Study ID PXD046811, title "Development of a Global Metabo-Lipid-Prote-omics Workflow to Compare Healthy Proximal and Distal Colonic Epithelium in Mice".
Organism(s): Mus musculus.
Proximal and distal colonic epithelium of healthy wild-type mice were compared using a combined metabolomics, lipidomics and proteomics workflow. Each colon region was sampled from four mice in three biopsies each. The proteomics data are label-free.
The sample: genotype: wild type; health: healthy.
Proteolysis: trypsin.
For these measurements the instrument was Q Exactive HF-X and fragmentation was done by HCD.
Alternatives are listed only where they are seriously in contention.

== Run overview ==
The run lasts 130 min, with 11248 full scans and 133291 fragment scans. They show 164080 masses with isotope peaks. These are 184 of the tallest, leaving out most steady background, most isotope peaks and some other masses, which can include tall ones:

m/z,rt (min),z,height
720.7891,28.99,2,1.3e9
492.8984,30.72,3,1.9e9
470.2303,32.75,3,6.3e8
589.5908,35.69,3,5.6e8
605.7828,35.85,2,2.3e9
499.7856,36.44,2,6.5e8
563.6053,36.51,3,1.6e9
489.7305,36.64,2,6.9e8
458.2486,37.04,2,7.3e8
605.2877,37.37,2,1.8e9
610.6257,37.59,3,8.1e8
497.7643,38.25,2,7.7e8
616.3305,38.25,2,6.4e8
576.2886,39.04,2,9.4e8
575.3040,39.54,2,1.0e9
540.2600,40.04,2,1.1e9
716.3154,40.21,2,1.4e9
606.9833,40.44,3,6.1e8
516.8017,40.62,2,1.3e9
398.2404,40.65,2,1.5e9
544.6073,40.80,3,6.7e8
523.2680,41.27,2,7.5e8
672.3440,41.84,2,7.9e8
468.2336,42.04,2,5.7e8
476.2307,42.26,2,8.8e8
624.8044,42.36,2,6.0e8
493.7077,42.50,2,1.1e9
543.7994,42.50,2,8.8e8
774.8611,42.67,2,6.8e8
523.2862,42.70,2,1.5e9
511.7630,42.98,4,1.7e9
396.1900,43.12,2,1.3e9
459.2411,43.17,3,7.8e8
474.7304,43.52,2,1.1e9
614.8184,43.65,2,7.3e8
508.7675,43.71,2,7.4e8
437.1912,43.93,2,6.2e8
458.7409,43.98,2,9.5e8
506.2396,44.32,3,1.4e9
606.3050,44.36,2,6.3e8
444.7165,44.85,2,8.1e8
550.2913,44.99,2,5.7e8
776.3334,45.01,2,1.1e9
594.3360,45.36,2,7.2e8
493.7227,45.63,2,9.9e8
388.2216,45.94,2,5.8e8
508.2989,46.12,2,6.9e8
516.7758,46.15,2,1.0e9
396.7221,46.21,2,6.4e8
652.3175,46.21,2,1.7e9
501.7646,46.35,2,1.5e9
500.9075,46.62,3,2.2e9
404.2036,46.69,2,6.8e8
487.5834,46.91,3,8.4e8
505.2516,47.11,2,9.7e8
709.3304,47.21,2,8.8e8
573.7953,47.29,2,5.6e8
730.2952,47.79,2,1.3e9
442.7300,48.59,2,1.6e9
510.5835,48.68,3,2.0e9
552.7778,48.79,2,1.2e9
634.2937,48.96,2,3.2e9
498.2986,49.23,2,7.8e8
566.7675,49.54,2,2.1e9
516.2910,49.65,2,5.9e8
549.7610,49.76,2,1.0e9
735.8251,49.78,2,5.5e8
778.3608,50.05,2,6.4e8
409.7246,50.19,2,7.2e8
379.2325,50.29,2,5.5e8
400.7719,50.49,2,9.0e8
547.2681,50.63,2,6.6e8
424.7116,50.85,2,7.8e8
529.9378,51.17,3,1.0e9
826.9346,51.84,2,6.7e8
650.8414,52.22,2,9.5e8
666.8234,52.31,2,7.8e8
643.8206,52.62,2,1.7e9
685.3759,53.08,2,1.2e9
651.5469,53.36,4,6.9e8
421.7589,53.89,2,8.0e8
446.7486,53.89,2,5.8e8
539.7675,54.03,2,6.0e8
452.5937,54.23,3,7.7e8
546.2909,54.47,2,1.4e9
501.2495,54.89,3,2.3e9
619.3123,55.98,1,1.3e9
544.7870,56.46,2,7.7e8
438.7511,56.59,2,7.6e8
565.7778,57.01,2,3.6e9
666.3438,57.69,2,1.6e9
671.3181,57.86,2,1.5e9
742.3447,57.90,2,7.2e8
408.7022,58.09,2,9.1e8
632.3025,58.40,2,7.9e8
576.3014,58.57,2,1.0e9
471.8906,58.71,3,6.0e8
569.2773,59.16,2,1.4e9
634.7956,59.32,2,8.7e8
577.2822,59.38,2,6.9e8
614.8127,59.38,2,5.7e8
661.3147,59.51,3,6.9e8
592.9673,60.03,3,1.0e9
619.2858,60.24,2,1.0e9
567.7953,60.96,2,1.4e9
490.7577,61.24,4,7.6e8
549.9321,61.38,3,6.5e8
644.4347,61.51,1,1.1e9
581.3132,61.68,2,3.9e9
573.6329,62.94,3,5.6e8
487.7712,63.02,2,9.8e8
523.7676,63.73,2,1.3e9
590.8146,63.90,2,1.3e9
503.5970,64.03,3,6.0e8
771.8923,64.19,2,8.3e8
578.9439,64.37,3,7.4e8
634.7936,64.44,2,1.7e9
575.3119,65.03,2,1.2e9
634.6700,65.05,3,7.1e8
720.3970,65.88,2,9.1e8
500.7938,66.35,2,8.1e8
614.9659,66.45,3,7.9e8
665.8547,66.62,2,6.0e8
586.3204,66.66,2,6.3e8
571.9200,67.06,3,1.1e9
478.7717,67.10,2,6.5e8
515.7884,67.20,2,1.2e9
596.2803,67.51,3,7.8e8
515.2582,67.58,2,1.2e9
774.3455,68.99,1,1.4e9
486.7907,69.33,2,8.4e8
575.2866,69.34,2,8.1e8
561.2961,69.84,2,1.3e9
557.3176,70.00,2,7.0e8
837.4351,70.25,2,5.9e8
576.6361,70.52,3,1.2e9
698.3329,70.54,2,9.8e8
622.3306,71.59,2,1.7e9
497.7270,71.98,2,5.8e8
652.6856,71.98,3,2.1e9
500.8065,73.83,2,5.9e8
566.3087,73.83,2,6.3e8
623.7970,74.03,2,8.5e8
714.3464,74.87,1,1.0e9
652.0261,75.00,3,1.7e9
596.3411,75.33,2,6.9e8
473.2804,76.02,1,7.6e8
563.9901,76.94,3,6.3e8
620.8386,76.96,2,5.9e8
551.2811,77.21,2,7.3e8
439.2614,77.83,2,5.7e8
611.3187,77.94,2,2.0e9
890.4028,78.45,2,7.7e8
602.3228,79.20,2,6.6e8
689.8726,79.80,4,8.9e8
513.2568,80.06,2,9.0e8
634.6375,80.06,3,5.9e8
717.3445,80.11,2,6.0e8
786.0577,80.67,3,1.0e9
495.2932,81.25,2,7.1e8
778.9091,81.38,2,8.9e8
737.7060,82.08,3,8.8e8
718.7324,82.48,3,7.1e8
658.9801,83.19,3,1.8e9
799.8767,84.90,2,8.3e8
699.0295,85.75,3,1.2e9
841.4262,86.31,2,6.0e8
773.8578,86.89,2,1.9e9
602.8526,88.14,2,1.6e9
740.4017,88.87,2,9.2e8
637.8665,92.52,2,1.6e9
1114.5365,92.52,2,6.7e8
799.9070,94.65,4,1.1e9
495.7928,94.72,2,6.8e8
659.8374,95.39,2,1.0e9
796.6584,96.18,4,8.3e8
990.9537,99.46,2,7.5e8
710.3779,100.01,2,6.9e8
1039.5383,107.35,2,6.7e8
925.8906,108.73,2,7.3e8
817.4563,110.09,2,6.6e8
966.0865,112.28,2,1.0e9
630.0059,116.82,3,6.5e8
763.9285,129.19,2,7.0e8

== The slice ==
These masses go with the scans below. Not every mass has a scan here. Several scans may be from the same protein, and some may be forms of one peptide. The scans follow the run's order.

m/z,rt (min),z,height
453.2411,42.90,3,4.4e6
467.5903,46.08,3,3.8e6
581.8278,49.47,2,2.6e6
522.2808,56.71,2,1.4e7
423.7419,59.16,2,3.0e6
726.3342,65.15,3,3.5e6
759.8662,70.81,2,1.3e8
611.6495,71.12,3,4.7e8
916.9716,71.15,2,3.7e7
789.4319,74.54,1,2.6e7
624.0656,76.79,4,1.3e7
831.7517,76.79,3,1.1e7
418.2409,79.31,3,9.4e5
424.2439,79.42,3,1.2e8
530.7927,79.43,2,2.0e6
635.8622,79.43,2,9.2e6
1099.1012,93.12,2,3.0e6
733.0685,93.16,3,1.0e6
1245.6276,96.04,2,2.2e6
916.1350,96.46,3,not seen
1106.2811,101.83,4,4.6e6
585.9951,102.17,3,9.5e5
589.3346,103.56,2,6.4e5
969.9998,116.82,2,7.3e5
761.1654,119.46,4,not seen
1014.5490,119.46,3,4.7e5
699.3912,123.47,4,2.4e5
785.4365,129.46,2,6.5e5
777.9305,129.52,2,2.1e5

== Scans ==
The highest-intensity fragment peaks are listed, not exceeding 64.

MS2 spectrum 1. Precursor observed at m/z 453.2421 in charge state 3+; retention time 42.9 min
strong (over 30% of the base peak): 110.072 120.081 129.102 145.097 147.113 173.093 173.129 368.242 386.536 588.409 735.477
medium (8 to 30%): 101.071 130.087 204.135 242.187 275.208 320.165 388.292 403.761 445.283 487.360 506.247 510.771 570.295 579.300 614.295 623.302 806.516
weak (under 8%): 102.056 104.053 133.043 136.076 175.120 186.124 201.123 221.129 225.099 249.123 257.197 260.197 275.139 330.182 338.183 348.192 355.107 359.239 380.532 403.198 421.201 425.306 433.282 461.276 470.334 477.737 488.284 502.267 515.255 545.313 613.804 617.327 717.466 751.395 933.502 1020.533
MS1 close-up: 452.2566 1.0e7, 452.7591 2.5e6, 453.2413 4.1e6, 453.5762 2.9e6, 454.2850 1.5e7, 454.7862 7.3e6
Candidates, best first:
* SLHSMTRPMIGK (secure, 99%)
From: 2-5A-dependent ribonuclease (Rnasel, Q05921)
Ions assigned:
104.053  M immonium
110.072  H immonium
129.102  y1-H2O
130.087  y1-NH3
147.113  y1
173.129  a2
186.124  y2-H2O
201.123  b2
204.135  y2
338.183  b3
386.536  y10 3+
510.771  y9 2+
545.313  y5
570.295  y10-H2O 2+
579.300  y10 2+
933.502  y8
1020.533  y9

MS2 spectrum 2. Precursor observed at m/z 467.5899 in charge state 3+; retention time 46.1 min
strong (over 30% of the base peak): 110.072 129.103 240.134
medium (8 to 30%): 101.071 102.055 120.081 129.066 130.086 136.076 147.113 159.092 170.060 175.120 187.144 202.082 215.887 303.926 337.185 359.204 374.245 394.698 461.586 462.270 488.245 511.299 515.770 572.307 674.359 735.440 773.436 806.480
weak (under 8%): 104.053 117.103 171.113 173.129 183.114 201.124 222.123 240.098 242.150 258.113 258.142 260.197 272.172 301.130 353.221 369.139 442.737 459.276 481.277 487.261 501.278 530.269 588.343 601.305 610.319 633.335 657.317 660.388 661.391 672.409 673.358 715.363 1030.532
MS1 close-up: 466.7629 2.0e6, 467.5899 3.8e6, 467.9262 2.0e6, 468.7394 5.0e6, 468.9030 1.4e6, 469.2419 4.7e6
Candidates, best first:
* KEIQENQKDLR (probable, 90%)
From: UDP-glucose:glycoprotein glucosyltransferase 1 (Uggt2, E9Q4X2)
Ions assigned:
101.071  Q immonium
102.055  E immonium
175.120  y1
240.134  b2-H2O
258.142  b2
353.221  b3-H2O
442.737  y7-H2O 2+
461.586  prec-H2O 3+
481.277  b4-H2O
515.770  y8 2+
572.307  y9 2+
610.319  b5-H2O
773.436  y6
1030.532  y8

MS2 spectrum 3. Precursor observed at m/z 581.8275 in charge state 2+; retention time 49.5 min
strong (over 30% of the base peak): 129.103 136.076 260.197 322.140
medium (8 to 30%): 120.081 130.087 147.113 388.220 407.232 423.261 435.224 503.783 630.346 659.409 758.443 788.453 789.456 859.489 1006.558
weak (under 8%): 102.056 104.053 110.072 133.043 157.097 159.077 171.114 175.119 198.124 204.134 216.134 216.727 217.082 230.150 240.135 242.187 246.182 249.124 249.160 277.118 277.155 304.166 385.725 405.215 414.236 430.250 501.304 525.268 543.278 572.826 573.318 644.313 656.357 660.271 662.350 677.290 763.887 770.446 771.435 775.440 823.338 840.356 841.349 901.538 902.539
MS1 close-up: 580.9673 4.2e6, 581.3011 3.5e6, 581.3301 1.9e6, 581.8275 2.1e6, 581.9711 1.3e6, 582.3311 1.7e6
Candidates, best first:
* GVFTKELPSGK (secure, 99%)
From: Peroxiredoxin-6 (Prdx6, O08709)
Ions assigned:
102.056  E immonium
120.081  F immonium
129.103  a2
130.087  y1-NH3
147.113  y1
157.097  b2
204.134  y2
304.166  b3
388.220  y4
405.215  b4
430.250  y8 2+
501.304  y5
503.783  y9 2+
572.826  prec-H2O 2+
573.318  prec-NH3 2+
630.346  y6
662.350  b6
758.443  y7
775.440  b7
859.489  y8
1006.558  y9
Likely also present: SKSEMNYIEGEKVVK [z=3] - b2 216.134, y2 246.182, y6 659.409, b6 677.290, y7 788.453, b7 840.356, y8 901.538

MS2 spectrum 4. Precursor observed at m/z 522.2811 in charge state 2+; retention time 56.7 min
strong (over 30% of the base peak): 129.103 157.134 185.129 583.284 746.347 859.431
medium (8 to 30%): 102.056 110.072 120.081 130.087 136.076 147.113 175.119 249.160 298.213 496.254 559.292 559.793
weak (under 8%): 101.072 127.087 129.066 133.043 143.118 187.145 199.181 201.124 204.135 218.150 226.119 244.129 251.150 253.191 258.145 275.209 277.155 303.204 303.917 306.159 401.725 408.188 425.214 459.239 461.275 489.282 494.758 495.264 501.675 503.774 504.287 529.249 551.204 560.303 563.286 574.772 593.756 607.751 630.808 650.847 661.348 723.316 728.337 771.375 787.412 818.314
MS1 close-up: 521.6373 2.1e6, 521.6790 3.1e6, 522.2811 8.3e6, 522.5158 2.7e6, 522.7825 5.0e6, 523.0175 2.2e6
Candidates, best first:
* ALIYSASYR (secure, 99%)
From: Immunoglobulin kappa variable 6-15 (Igkv6-15, A0A140T8M5)
Ions assigned:
136.076  Y immonium
157.134  a2
175.119  y1
185.129  b2
249.160  int. IY-CO
277.155  int. IY
298.213  b3
408.188  y3-NH3
425.214  y3
461.275  b4
496.254  y4
583.284  y5
728.337  y6-H2O
746.347  y6
859.431  y7

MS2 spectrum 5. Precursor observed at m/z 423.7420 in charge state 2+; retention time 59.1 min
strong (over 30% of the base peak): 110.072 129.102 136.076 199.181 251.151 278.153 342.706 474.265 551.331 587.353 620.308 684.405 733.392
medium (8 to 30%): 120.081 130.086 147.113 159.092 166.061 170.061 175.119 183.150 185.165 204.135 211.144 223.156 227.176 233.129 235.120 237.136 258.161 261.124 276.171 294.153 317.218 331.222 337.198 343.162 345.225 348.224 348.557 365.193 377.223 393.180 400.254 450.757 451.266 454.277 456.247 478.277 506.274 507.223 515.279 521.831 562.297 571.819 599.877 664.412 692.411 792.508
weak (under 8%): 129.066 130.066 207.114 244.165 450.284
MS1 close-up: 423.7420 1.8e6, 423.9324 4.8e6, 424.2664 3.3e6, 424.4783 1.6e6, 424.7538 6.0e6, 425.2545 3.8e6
Candidates, best first:
* ILLNDMK (secure, 99%)
From: 2-5A-dependent ribonuclease (Rnasel, Q05921)
Ions assigned:
129.102  y1-H2O
130.086  y1-NH3
147.113  y1
199.181  a2
227.176  b2
261.124  y2-NH3
278.153  y2
343.162  int. LND
393.180  y3
456.247  int. LLND
507.223  y4
620.308  y5
733.392  y6
Likely also present: AGVHIKLPHLGK [z=3] - b2 129.066, y2 204.135, y3 317.218, b4 365.193, y4 454.277, b5 478.277, y5 551.331, y6 664.412, y7 792.508

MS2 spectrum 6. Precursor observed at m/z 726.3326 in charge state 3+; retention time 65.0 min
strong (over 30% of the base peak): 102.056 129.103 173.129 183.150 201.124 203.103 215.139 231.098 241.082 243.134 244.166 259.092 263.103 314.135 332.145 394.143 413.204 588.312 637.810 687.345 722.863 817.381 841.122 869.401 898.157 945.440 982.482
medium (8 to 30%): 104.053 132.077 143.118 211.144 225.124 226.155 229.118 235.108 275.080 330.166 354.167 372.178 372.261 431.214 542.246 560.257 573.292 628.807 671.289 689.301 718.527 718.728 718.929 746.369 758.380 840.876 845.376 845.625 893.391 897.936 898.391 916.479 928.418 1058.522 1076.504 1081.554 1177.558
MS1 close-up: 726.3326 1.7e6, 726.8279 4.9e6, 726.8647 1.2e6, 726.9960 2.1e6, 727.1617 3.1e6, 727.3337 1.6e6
Candidates, best first:
* LPSDEDESGTEESDNTPLLK as its M+1 isotope (uncertain, 60%)
From: Kinase D-interacting substrate of 220 kDa (Kidins220, E9Q9B7), if the peptide is right
Ions assigned:
102.056  E immonium
129.103  y1-H2O
183.150  a2
211.144  b2
413.204  b4
542.246  b5
573.292  y10 2+

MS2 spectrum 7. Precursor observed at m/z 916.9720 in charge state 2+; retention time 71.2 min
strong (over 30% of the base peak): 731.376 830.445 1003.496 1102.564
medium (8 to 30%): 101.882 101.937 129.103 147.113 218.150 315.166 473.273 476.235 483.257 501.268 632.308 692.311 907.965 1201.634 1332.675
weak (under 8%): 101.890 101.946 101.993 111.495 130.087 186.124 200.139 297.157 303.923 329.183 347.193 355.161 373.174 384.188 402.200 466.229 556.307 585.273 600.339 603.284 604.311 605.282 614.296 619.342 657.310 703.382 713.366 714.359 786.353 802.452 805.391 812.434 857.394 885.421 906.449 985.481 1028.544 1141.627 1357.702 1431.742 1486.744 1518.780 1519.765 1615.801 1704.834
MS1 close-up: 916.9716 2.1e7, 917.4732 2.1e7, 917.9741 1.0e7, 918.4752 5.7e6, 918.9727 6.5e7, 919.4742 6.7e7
Candidates, best first:
* KGESVMVVPTLSEEEAK (secure, 99%)
From: Peroxiredoxin-6 (Prdx6, O08709)
Ions assigned:
129.103  y1-H2O
130.087  y1-NH3
147.113  y1
186.124  b2
200.139  y2-H2O
218.150  y2
297.157  b3-H2O
315.166  b3
329.183  y3-H2O
347.193  y3
373.174  int. GESV
384.188  b4-H2O
402.200  b4
473.273  a5
476.235  y4
483.257  b5-H2O
501.268  b5
604.311  a6
605.282  y5
614.296  b6-H2O
632.308  b6
657.310  int. PTLSEE
692.311  y6
703.382  a7
713.366  b7-H2O
731.376  b7
802.452  a8
805.391  y7
812.434  b8-H2O
830.445  b8
906.449  y8
907.965  prec-H2O 2+
985.481  y9-H2O
1003.496  y9
1028.544  b10
1102.564  y10
1141.627  b11
1201.634  y11
1332.675  y12
1357.702  b13
1431.742  y13
1486.744  b14
1518.780  y14
1615.801  b15
1704.834  y16

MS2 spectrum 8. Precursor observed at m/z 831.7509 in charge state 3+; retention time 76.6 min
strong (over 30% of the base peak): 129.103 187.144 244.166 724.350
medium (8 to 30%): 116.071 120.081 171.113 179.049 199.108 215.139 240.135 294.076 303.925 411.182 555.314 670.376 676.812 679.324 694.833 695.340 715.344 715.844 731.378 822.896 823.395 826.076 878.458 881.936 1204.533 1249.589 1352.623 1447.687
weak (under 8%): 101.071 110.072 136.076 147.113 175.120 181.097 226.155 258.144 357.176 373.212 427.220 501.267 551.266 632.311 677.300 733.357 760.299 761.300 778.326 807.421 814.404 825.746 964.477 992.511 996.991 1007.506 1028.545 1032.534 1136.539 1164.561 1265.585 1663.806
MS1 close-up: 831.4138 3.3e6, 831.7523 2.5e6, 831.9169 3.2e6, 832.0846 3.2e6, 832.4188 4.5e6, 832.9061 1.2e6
Against scan 7, this peptide measures about 660.30 Da heavier. Shared peaks include that scan's b5, b6, b7, b10 and y1. Moved by the same mass: that scan's y2 to 878.458 (y7 here), y3 to 1007.506 (y8 here), y4 to 1136.539 (y9 here), y5 to 1265.585 (y10 here), y6 to 1352.623 (y11 here).
Candidates, best first:
* KGESVMVVPTLSEEEAKQC[Carbamidomethyl]FPK (secure, 98%)
From: Peroxiredoxin-6 (Prdx6, O08709)
Ions assigned:
101.071  Q immonium
120.081  F immonium
129.103  y1-H2O
147.113  y1
171.113  int. PT-CO
181.097  int. PT-H2O
187.144  int. TL-CO
199.108  int. PT
215.139  int. TL
226.155  y2-H2O
244.166  y2
501.267  b5
551.266  y4
632.311  b6
676.812  y11 2+
679.324  y5
724.350  y12-H2O 2+
731.378  b7
733.357  y12 2+
807.421  y6
823.395  y14-H2O 2+
825.746  prec-H2O 3+
826.076  prec-NH3 3+
878.458  y7
881.936  y15 2+
996.991  y17 2+
1007.506  y8
1028.545  b10
1136.539  y9
1265.585  y10
1352.623  y11
1447.687  y12-H2O
1663.806  y14

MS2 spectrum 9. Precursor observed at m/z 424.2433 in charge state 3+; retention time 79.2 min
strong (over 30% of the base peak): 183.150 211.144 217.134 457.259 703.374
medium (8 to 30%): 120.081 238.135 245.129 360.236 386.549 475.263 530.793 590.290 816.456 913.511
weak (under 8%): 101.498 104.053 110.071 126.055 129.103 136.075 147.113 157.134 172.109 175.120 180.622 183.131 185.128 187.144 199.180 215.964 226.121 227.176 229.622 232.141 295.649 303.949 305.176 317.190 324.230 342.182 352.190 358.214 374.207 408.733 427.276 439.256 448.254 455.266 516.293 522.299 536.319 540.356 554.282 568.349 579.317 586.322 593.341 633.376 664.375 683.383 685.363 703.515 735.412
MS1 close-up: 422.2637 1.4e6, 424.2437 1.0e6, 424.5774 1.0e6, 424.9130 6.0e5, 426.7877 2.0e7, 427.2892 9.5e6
Candidates, best first:
* LPFPIIDDKGR (secure, 99%)
From: Peroxiredoxin-6 (Prdx6, O08709)
Ions assigned:
120.081  F immonium
172.109  y3-NH3 2+
175.120  y1
180.622  y3 2+
183.150  a2
199.180  int. II-CO
211.144  b2
217.134  int. PF-CO
227.176  int. II
229.622  y4-NH3 2+
232.141  y2
238.135  y4 2+
245.129  int. PF
295.649  y5 2+
305.176  y8 3+
324.230  int. PII
342.182  int. PFP
352.190  y6 2+
358.214  b3
360.236  y3
386.549  y10 3+
408.733  y7 2+
439.256  int. PIID
448.254  y8-H2O 2+
455.266  b4
457.259  y8 2+
475.263  y4
530.793  y9 2+
540.356  a5
554.282  int. PIIDD
568.349  b5
579.317  y10 2+
590.290  y5
685.363  y6-H2O
703.374  y6
816.456  y7
913.511  y8

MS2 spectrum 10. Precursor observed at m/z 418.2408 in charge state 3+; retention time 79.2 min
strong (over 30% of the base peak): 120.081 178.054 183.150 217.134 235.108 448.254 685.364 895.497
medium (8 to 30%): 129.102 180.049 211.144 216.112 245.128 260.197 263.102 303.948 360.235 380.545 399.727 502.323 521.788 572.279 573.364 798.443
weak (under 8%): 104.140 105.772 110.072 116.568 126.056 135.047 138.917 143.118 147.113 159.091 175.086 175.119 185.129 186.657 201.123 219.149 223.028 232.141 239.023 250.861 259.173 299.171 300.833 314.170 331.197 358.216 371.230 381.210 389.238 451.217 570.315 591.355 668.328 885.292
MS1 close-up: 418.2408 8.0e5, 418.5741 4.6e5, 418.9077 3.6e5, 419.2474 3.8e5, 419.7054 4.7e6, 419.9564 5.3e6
Candidates, best first:
* LPFPIID[Dehydrated]DKGR (uncertain, 45%)
* LPFPIIDD[Dehydrated]KGR (uncertain, 45%)
Localization is not certain.
From: Peroxiredoxin-6 (Prdx6, O08709)
Ions assigned (first sequence):
120.081  F immonium
175.119  y1
183.150  a2
211.144  b2
217.134  int. PF-CO
232.141  y2
245.128  int. PF
299.171  y8 3+
358.216  b3
360.235  y3
380.545  y10 3+
399.727  y7 2+
448.254  y8 2+
521.788  y9 2+
570.315  y10 2+
572.279  y5
685.364  y6
798.443  y7
895.497  y8

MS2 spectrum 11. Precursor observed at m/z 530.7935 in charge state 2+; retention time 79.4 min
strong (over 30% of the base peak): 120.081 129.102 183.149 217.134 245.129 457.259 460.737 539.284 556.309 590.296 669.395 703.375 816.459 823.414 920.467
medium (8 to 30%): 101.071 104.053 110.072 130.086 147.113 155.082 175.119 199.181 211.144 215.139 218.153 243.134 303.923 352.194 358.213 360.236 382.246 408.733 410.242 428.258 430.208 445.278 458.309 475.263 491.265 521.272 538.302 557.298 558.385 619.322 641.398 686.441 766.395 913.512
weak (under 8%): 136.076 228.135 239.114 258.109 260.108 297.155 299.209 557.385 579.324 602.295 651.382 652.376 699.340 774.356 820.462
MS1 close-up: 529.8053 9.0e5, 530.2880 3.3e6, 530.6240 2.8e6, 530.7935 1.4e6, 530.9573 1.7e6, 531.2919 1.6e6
Relative to scan 9, the neutral mass is about 210.14 Da lighter. The two peak together, so the shorter may have broken off the longer in the ion source. Shared peaks include that scan's y4, y5, y6, y6 2+, y7, y7 2+, y8 and y8 2+. Shifted by that mass: scan 9's b4 to 245.129 (b2 here), b5 to 358.213 (b3 here).
Candidates, best first:
* FPIIDDKGR (secure, 99%)
From: Peroxiredoxin-6 (Prdx6, O08709)
Ions assigned:
120.081  F immonium
175.119  y1
217.134  a2
245.129  b2
352.194  y6 2+
358.213  b3
360.236  y3
408.733  y7 2+
457.259  y8 2+
475.263  y4
590.296  y5
703.375  y6
816.459  y7
913.512  y8

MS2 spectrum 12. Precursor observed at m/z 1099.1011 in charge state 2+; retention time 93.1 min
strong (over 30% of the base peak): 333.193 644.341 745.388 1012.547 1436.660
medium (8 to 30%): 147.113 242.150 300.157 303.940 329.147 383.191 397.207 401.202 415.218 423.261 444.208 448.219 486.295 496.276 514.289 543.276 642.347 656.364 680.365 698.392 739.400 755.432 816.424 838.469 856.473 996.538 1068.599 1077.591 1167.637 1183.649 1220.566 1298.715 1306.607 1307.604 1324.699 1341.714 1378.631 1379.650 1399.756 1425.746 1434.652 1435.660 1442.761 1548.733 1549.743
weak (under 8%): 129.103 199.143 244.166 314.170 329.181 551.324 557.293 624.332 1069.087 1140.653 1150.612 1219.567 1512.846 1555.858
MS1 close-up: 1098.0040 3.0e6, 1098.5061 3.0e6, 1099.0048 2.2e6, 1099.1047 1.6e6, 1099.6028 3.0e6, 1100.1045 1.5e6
Candidates, best first:
* VVDSLQLTGTK[Carbamyl]PVATPVDWK (probable, 90%)
From: Peroxiredoxin-6 (Prdx6, O08709)
Ions assigned:
129.103  y1-H2O
147.113  y1
199.143  b2
242.150  int. LQ
314.170  b3
329.181  int. SLQ
333.193  y2
383.191  b4-H2O
401.202  b4
415.218  int. VDSL
444.208  int. DSLQ
448.219  y3
486.295  a5
496.276  b5-H2O
514.289  b5
624.332  b6-H2O
642.347  b6
644.341  y5
745.388  y6
755.432  b7
816.424  y7
838.469  b8-H2O
856.473  b8
996.538  b10-H2O
1012.547  y9
1167.637  b11-H2O
1183.649  y10
1324.699  y12-NH3
1341.714  y12
1425.746  y13-NH3
1442.761  y13
1555.858  y14

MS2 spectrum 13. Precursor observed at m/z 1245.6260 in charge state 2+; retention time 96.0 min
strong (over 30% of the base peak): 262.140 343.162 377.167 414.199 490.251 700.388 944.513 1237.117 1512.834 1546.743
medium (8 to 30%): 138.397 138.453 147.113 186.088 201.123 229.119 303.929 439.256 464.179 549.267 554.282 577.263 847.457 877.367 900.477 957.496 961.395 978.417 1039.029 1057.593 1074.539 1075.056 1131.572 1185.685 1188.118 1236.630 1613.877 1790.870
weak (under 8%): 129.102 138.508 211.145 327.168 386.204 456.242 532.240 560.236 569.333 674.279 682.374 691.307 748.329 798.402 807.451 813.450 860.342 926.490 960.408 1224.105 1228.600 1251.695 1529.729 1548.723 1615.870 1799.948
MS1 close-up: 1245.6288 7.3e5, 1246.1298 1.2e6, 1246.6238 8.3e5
Candidates, best first:
* DINAYNGETPTEKLPFPIIDDK (secure, 99%)
From: Peroxiredoxin-6 (Prdx6, O08709)
Ions assigned:
129.102  y1-H2O
147.113  y1
186.088  int. NA
201.123  a2
211.145  int. LP
229.119  b2
262.140  y2
343.162  b3
377.167  y3
386.204  a4
414.199  b4
439.256  int. PIID
464.179  int. YNGE
490.251  y4
549.267  a5
554.282  int. PIIDD
560.236  b5-NH3
569.333  int. PTEKL
577.263  b5
674.279  b6-NH3
682.374  y6-H2O
691.307  b6
700.388  y6
748.329  b7
807.451  y14 2+
847.457  y7
860.342  b8-NH3
877.367  b8
900.477  y16 2+
926.490  y8-H2O
944.513  y8
957.496  y17 2+
960.408  b9-H2O
961.395  b9-NH3
978.417  b9
1039.029  y18 2+
1057.593  y9
1074.539  y19 2+
1131.572  y20 2+
1185.685  y10
1188.118  y21 2+
1236.630  prec-H2O 2+
1237.117  prec-NH3 2+
1512.834  y13
1546.743  b14
1613.877  y14
1790.870  b16
1799.948  y16

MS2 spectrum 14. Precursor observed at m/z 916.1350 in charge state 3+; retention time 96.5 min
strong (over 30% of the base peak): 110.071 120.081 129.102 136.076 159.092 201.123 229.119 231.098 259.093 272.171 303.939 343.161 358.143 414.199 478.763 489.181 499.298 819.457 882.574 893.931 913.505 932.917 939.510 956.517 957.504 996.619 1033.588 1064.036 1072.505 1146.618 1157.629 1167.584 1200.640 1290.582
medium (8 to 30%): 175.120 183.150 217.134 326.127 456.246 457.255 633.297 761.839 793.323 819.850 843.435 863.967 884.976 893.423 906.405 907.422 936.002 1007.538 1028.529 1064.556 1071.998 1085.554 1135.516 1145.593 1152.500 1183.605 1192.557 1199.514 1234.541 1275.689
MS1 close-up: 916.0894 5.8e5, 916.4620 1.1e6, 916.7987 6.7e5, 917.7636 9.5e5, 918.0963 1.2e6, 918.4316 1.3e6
Candidates, best first:
* DINAYNGETPTEKLPFPIIDDK[Carbamyl]GR (uncertain, 40%)
From: Peroxiredoxin-6 (Prdx6, O08709), if the peptide is right
Ions assigned:
120.081  F immonium
136.076  Y immonium
175.120  y1
201.123  a2
229.119  b2
343.161  b3
414.199  b4
456.246  int. PTEK
478.763  y8 2+
633.297  y5
956.517  y8
1085.554  y19 2+
1183.605  y10-NH3
1200.640  y10

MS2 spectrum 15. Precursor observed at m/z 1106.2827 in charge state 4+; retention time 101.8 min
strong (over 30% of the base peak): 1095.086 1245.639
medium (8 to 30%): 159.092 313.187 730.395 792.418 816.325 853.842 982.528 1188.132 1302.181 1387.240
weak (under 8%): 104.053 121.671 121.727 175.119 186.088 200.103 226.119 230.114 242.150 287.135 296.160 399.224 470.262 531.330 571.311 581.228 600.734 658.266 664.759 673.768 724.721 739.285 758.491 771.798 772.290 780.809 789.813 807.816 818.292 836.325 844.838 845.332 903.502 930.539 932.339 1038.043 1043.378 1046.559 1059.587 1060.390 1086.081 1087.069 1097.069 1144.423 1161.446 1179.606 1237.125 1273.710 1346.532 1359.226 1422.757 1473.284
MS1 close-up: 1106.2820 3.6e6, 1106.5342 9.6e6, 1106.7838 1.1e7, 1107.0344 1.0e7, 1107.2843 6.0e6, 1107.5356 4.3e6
Candidates, best first:
* QAIDDDC[Carbamidomethyl]NQTGQMTAGLLDWPQGTFASQVTLEGDKVKVER (secure, 99%)
From: Electron transfer flavoprotein subunit beta (Etfb, Q9DCW4)
Ions assigned:
104.053  M immonium
159.092  W immonium
175.119  y1
186.088  int. GQ
200.103  b2
226.119  int. PQ
230.114  int. QT
242.150  int. AGL
287.135  y2-NH3
296.160  b3-NH3
313.187  b3
399.224  int. GLLD
531.330  y4
658.266  b6
730.395  y20 3+
758.491  y6
792.418  y21 3+
818.292  b7
903.502  y16 2+
930.539  y8
932.339  b8
982.528  y18 2+
1038.043  y19-NH3 2+
1043.378  b9-NH3
1046.559  y19 2+
1059.587  y9
1060.390  b9
1086.081  y20-H2O 2+
1095.086  y20 2+
1144.423  b10-NH3
1161.446  b10
1179.606  y21-NH3 2+
1188.132  y21 2+
1237.125  y22-NH3 2+
1245.639  y22 2+
1273.710  y11
1302.181  y23 2+
1346.532  b12
1387.240  y25 2+
1422.757  y26 2+
1473.284  y27 2+

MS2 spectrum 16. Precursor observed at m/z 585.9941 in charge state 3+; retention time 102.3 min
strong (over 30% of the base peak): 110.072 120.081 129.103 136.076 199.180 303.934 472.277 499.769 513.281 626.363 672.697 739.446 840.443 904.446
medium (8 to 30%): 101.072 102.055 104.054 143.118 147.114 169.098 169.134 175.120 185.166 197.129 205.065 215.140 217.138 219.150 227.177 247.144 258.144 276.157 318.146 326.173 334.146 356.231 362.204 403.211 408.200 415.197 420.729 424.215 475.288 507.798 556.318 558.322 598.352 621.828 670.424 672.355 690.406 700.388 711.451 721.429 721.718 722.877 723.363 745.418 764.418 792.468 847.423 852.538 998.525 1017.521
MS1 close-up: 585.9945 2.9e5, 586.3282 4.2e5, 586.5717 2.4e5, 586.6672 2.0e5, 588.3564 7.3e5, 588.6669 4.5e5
Candidates, best first:
* GRDLAILLGM[Oxidation]LDPVEK (secure, 99%)
From: Peroxiredoxin-6 (Prdx6, O08709)
Ions assigned:
102.055  E immonium
104.054  M immonium
129.103  y1-H2O
147.114  y1
258.144  y2-H2O
276.157  y2
318.146  int. LGM[Oxidation]
326.173  int. LDP
424.215  y7 2+
472.277  y4
513.281  b5
626.363  b6
700.388  y6
711.451  a7
721.429  b7-H2O
739.446  b7
840.443  y8-CH4SO
847.423  y7
852.538  b8
904.446  y8
1017.521  y9

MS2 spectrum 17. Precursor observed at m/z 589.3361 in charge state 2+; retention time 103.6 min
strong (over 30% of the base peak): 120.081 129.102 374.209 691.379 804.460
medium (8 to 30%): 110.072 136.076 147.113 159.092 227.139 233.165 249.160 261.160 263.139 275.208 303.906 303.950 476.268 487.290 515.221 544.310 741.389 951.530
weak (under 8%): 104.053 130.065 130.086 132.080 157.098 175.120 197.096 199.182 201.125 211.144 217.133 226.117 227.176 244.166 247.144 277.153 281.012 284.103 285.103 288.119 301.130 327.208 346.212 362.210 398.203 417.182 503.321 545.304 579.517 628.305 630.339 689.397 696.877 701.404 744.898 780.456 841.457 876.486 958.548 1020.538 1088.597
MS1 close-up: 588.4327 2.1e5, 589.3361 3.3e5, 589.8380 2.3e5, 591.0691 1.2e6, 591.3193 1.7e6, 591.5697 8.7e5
Candidates, best first:
* [Formyl]-VVFIFGPDKK (probable, 90%)
From: Peroxiredoxin-6 (Prdx6, O08709)
Ions assigned:
120.081  F immonium
129.102  y1-H2O
130.086  y1-NH3
147.113  y1
227.139  b2
233.165  int. FI-CO
247.144  int. VF
261.160  int. FI
275.208  y2
346.212  a3
374.209  b3
398.203  int. GPDK
476.268  y8 2+
487.290  b4
544.310  y5
691.379  b6
804.460  y7
951.530  y8

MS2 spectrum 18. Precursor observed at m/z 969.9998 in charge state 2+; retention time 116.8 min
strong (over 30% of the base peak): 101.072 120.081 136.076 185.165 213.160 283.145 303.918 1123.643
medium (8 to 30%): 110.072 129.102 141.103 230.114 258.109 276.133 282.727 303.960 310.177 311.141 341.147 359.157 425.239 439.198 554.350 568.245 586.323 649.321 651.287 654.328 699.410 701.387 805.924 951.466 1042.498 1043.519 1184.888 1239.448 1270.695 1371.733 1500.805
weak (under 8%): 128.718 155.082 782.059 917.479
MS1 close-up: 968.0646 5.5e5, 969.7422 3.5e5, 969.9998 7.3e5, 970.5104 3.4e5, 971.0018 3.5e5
Candidates, best first:
* YFQETFPDLVIYIYK (secure, 99%)
From: 2-5A-dependent ribonuclease (Rnasel, Q05921)
Ions assigned:
101.072  Q immonium
120.081  F immonium
129.102  y1-H2O
136.076  Y immonium
185.165  int. LV-CO
213.160  int. LV
230.114  int. QE-CO
258.109  int. QE
276.133  int. FQ
283.145  a2
310.177  y2
311.141  b2
341.147  int. QET-H2O
359.157  int. QET
425.239  int. PDLV
439.198  b3
568.245  b4
586.323  y4
651.287  b5-H2O
699.410  y5
701.387  int. PDLVIY
805.924  y13-H2O 2+
1123.643  y9
1270.695  y10
1500.805  y12

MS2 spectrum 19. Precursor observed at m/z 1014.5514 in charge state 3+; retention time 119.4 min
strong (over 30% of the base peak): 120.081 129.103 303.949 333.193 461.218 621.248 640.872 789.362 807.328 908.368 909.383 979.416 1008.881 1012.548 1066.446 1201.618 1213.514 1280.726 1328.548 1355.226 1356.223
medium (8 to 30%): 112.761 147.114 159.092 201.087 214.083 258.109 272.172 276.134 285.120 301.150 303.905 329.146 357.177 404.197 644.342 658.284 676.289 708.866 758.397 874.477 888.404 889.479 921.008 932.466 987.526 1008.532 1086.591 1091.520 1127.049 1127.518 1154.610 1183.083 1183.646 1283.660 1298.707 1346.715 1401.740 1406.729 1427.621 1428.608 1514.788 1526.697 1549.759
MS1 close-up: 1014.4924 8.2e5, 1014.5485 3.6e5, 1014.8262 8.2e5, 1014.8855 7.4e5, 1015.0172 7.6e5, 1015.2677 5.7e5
Compared with scan 12, the neutral mass is about 844.44 Da heavier. Recurring here: that scan's y1, y2, y5 and y9.
Candidates, best first:
* NFDEILRVVDSLQLTGTKPVATPVDWK (probable, 90%)
From: Peroxiredoxin-6 (Prdx6, O08709)
Ions assigned:
120.081  F immonium
129.103  y1-H2O
147.114  y1
159.092  W immonium
333.193  y2
644.342  y5
921.008  y17 2+
987.526  b8
1008.532  prec-H2O 3+
1008.881  prec-NH3 3+
1012.548  y9
1086.591  b9
1201.618  b10
1298.707  y12
1346.715  b25-NH3 2+
1355.226  b25 2+
1401.740  b12
Likely also present: EAFQEALAAAGDKLVVVDFSATWC[Carbamidomethyl]GPC[Carbamidomethyl]K [z=3] - b2 201.087, y3 404.197, y4 461.218, y5 621.248, b6 676.289, y6 807.328, y8 979.416, y9 1066.446, y10 1213.514, y11 1328.548, b15 1514.788

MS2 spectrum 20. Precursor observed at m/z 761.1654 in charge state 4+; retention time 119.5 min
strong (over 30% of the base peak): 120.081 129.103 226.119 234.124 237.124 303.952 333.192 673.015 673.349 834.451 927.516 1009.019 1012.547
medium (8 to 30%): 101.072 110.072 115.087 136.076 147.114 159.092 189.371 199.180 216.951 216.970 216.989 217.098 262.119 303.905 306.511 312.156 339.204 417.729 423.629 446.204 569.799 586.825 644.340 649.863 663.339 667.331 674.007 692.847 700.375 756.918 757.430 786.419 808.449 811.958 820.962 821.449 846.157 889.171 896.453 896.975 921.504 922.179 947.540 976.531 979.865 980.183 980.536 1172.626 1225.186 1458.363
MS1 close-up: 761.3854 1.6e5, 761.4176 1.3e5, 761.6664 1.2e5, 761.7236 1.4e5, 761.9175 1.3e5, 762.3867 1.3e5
Same neutral mass as scan 19, in a different charge state and at about the same time. Shared peaks include scan 19's y1, y2, y5 and y9.
Candidates, best first:
* NFDEILRVVDSLQLTGTKPVATPVDWK (secure, 99%)
From: Peroxiredoxin-6 (Prdx6, O08709)
Ions assigned:
101.072  Q immonium
120.081  F immonium
129.103  y1-H2O
147.114  y1
159.092  W immonium
234.124  a2
262.119  b2
312.156  int. PVD
333.192  y2
644.340  y5
649.863  y12 2+
692.847  b12-NH3 2+
700.375  y13 2+
756.918  y14 2+
808.449  y22 3+
811.958  y15-H2O 2+
820.962  y15 2+
846.157  y23 3+
889.171  y24 3+
927.516  y25 3+
976.531  y26 3+
1012.547  y9

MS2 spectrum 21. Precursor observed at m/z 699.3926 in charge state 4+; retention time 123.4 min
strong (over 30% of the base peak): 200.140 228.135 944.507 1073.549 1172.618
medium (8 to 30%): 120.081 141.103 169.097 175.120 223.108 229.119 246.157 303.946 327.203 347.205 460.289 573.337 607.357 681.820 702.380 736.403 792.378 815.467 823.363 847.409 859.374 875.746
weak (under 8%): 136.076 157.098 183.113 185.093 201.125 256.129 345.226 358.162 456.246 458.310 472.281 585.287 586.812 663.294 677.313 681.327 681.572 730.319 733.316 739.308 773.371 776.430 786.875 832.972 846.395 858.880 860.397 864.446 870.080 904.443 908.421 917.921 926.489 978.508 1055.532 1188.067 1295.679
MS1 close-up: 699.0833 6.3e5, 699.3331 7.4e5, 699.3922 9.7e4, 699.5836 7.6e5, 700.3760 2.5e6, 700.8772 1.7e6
Candidates, best first:
* LPFPIIDDKGRDLAILLGM[Oxidation]LDPVEK (uncertain, 60%)
From: Peroxiredoxin-6 (Prdx6, O08709), if the peptide is right
Ions assigned:
120.081  F immonium
472.281  y4
776.430  b14 2+
832.972  b15 2+
904.443  y8
Likely also present: NIVEEIEDLVAR [z=2] - y1 175.120, b2 228.135, y2 246.157, b3 327.203, y3 345.226, b4 456.246, y4 458.310, y5 573.337, b5 585.287, y6 702.380, y7 815.467, y8 944.507, b9 1055.532, y9 1073.549, y10 1172.618

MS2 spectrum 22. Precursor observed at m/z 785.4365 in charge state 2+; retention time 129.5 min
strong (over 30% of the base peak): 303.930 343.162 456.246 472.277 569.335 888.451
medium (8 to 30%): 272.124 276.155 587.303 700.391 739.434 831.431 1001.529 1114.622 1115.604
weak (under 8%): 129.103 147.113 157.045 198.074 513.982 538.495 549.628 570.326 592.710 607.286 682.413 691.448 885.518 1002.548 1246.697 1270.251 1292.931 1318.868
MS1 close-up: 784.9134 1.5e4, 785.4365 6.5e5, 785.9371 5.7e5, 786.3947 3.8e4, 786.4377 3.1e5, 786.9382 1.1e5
Against scan 16, the neutral mass is about 186.10 Da lighter. Shared peaks include scan 16's y1, y2, y4 and y6. Moved by the same mass: that scan's y9 to 831.431 (y7 here).
Candidates, best first:
* [Carbamyl]-DLAILLGMLDPVEK (probable, 90%)
From: Peroxiredoxin-6 (Prdx6, O08709)
Ions assigned:
129.103  y1-H2O
147.113  y1
272.124  b2
276.155  y2
343.162  b3
456.246  b4
472.277  y4
569.335  b5
587.303  y5
682.413  b6
700.391  y6
739.434  b7
831.431  y7
888.451  y8
1001.529  y9
1114.622  y10

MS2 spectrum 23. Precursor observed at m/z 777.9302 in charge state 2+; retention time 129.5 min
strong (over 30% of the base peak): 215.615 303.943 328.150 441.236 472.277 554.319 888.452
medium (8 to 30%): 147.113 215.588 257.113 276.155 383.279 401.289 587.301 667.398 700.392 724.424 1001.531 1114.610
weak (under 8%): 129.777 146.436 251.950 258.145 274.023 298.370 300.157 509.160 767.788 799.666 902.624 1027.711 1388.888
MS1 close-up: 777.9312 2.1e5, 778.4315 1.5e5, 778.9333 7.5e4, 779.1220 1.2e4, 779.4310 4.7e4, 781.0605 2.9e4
Against scan 22, the neutral mass is about 15.01 Da lighter. Recurring here: scan 22's y1, y2, y4, y5, y6, y8, y9 and y10. Moved by the same mass: that scan's b2 to 257.113, b3 to 328.150, b4 to 441.236, b5 to 554.319, b6 to 667.398.
Candidates, best first:
* [Formyl]-DLAILLGMLDPVEK (probable, 90%)
From: Peroxiredoxin-6 (Prdx6, O08709)
Ions assigned:
147.113  y1
257.113  b2
258.145  y2-H2O
276.155  y2
300.157  a3
328.150  b3
441.236  b4
472.277  y4
554.319  b5
587.301  y5
667.398  b6
700.392  y6
724.424  b7
888.452  y8
1001.531  y9
1114.610  y10

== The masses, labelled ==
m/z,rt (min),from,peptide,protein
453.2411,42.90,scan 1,SLHSMTRPMIGK,Rnasel
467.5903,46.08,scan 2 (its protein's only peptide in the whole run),KEIQENQKDLR,Uggt2 (rests on one peptide)
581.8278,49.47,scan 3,GVFTKELPSGK,Prdx6
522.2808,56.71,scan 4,ALIYSASYR,Igkv6-15
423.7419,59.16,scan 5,ILLNDMK,Rnasel
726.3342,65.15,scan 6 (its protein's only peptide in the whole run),LPSDEDESGTEESDNTPLLK as its M+1 isotope (uncertain),"Kidins220, if the peptide is right (rests on one peptide)"
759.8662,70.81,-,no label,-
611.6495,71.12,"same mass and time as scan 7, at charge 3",KGESVMVVPTLSEEEAK,Prdx6
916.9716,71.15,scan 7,KGESVMVVPTLSEEEAK,Prdx6
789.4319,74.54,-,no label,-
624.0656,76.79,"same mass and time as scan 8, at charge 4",KGESVMVVPTLSEEEAKQC[Carbamidomethyl]FPK,Prdx6
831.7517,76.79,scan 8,KGESVMVVPTLSEEEAKQC[Carbamidomethyl]FPK,Prdx6
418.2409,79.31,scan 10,LPFPIID[Dehydrated]DKGR (site uncertain),Prdx6
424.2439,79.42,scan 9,LPFPIIDDKGR,Prdx6
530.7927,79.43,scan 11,FPIIDDKGR,Prdx6
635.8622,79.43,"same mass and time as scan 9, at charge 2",LPFPIIDDKGR,Prdx6
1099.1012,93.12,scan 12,VVDSLQLTGTK[Carbamyl]PVATPVDWK,Prdx6
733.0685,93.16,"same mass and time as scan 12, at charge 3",VVDSLQLTGTK[Carbamyl]PVATPVDWK,Prdx6
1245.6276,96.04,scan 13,DINAYNGETPTEKLPFPIIDDK,Prdx6
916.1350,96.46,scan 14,DINAYNGETPTEKLPFPIIDDK[Carbamyl]GR (only a guess),"Prdx6, if the peptide is right"
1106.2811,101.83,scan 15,QAIDDDC[Carbamidomethyl]NQTGQMTAGLLDWPQGTFASQVTLEGDKVKVER,Etfb
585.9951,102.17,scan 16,GRDLAILLGM[Oxidation]LDPVEK,Prdx6
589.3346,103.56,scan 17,[Formyl]-VVFIFGPDKK,Prdx6
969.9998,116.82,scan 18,YFQETFPDLVIYIYK,Rnasel
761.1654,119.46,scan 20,NFDEILRVVDSLQLTGTKPVATPVDWK,Prdx6
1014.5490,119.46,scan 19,NFDEILRVVDSLQLTGTKPVATPVDWK,Prdx6
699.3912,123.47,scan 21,LPFPIIDDKGRDLAILLGM[Oxidation]LDPVEK (uncertain),"Prdx6, if the peptide is right"
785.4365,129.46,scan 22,[Carbamyl]-DLAILLGMLDPVEK,Prdx6
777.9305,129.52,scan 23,[Formyl]-DLAILLGMLDPVEK,Prdx6

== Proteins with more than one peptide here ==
- Scans 1, 5 and 18: 3 peptides of 2-5A-dependent ribonuclease (Rnasel, Q05921). These scans cover residues 186-192, 348-359 and 690-704 of its 735 residues.
- Scans 3, 7, 8, 9, 10, 11, 12, 13, 16, 17, 19, 20, 22 and 23: 11 peptides of Peroxiredoxin-6 (Prdx6, O08709). These scans cover residues 85-122, 133-142 and 156-215 of its 224 residues. Scans 14 and 21 may belong here too.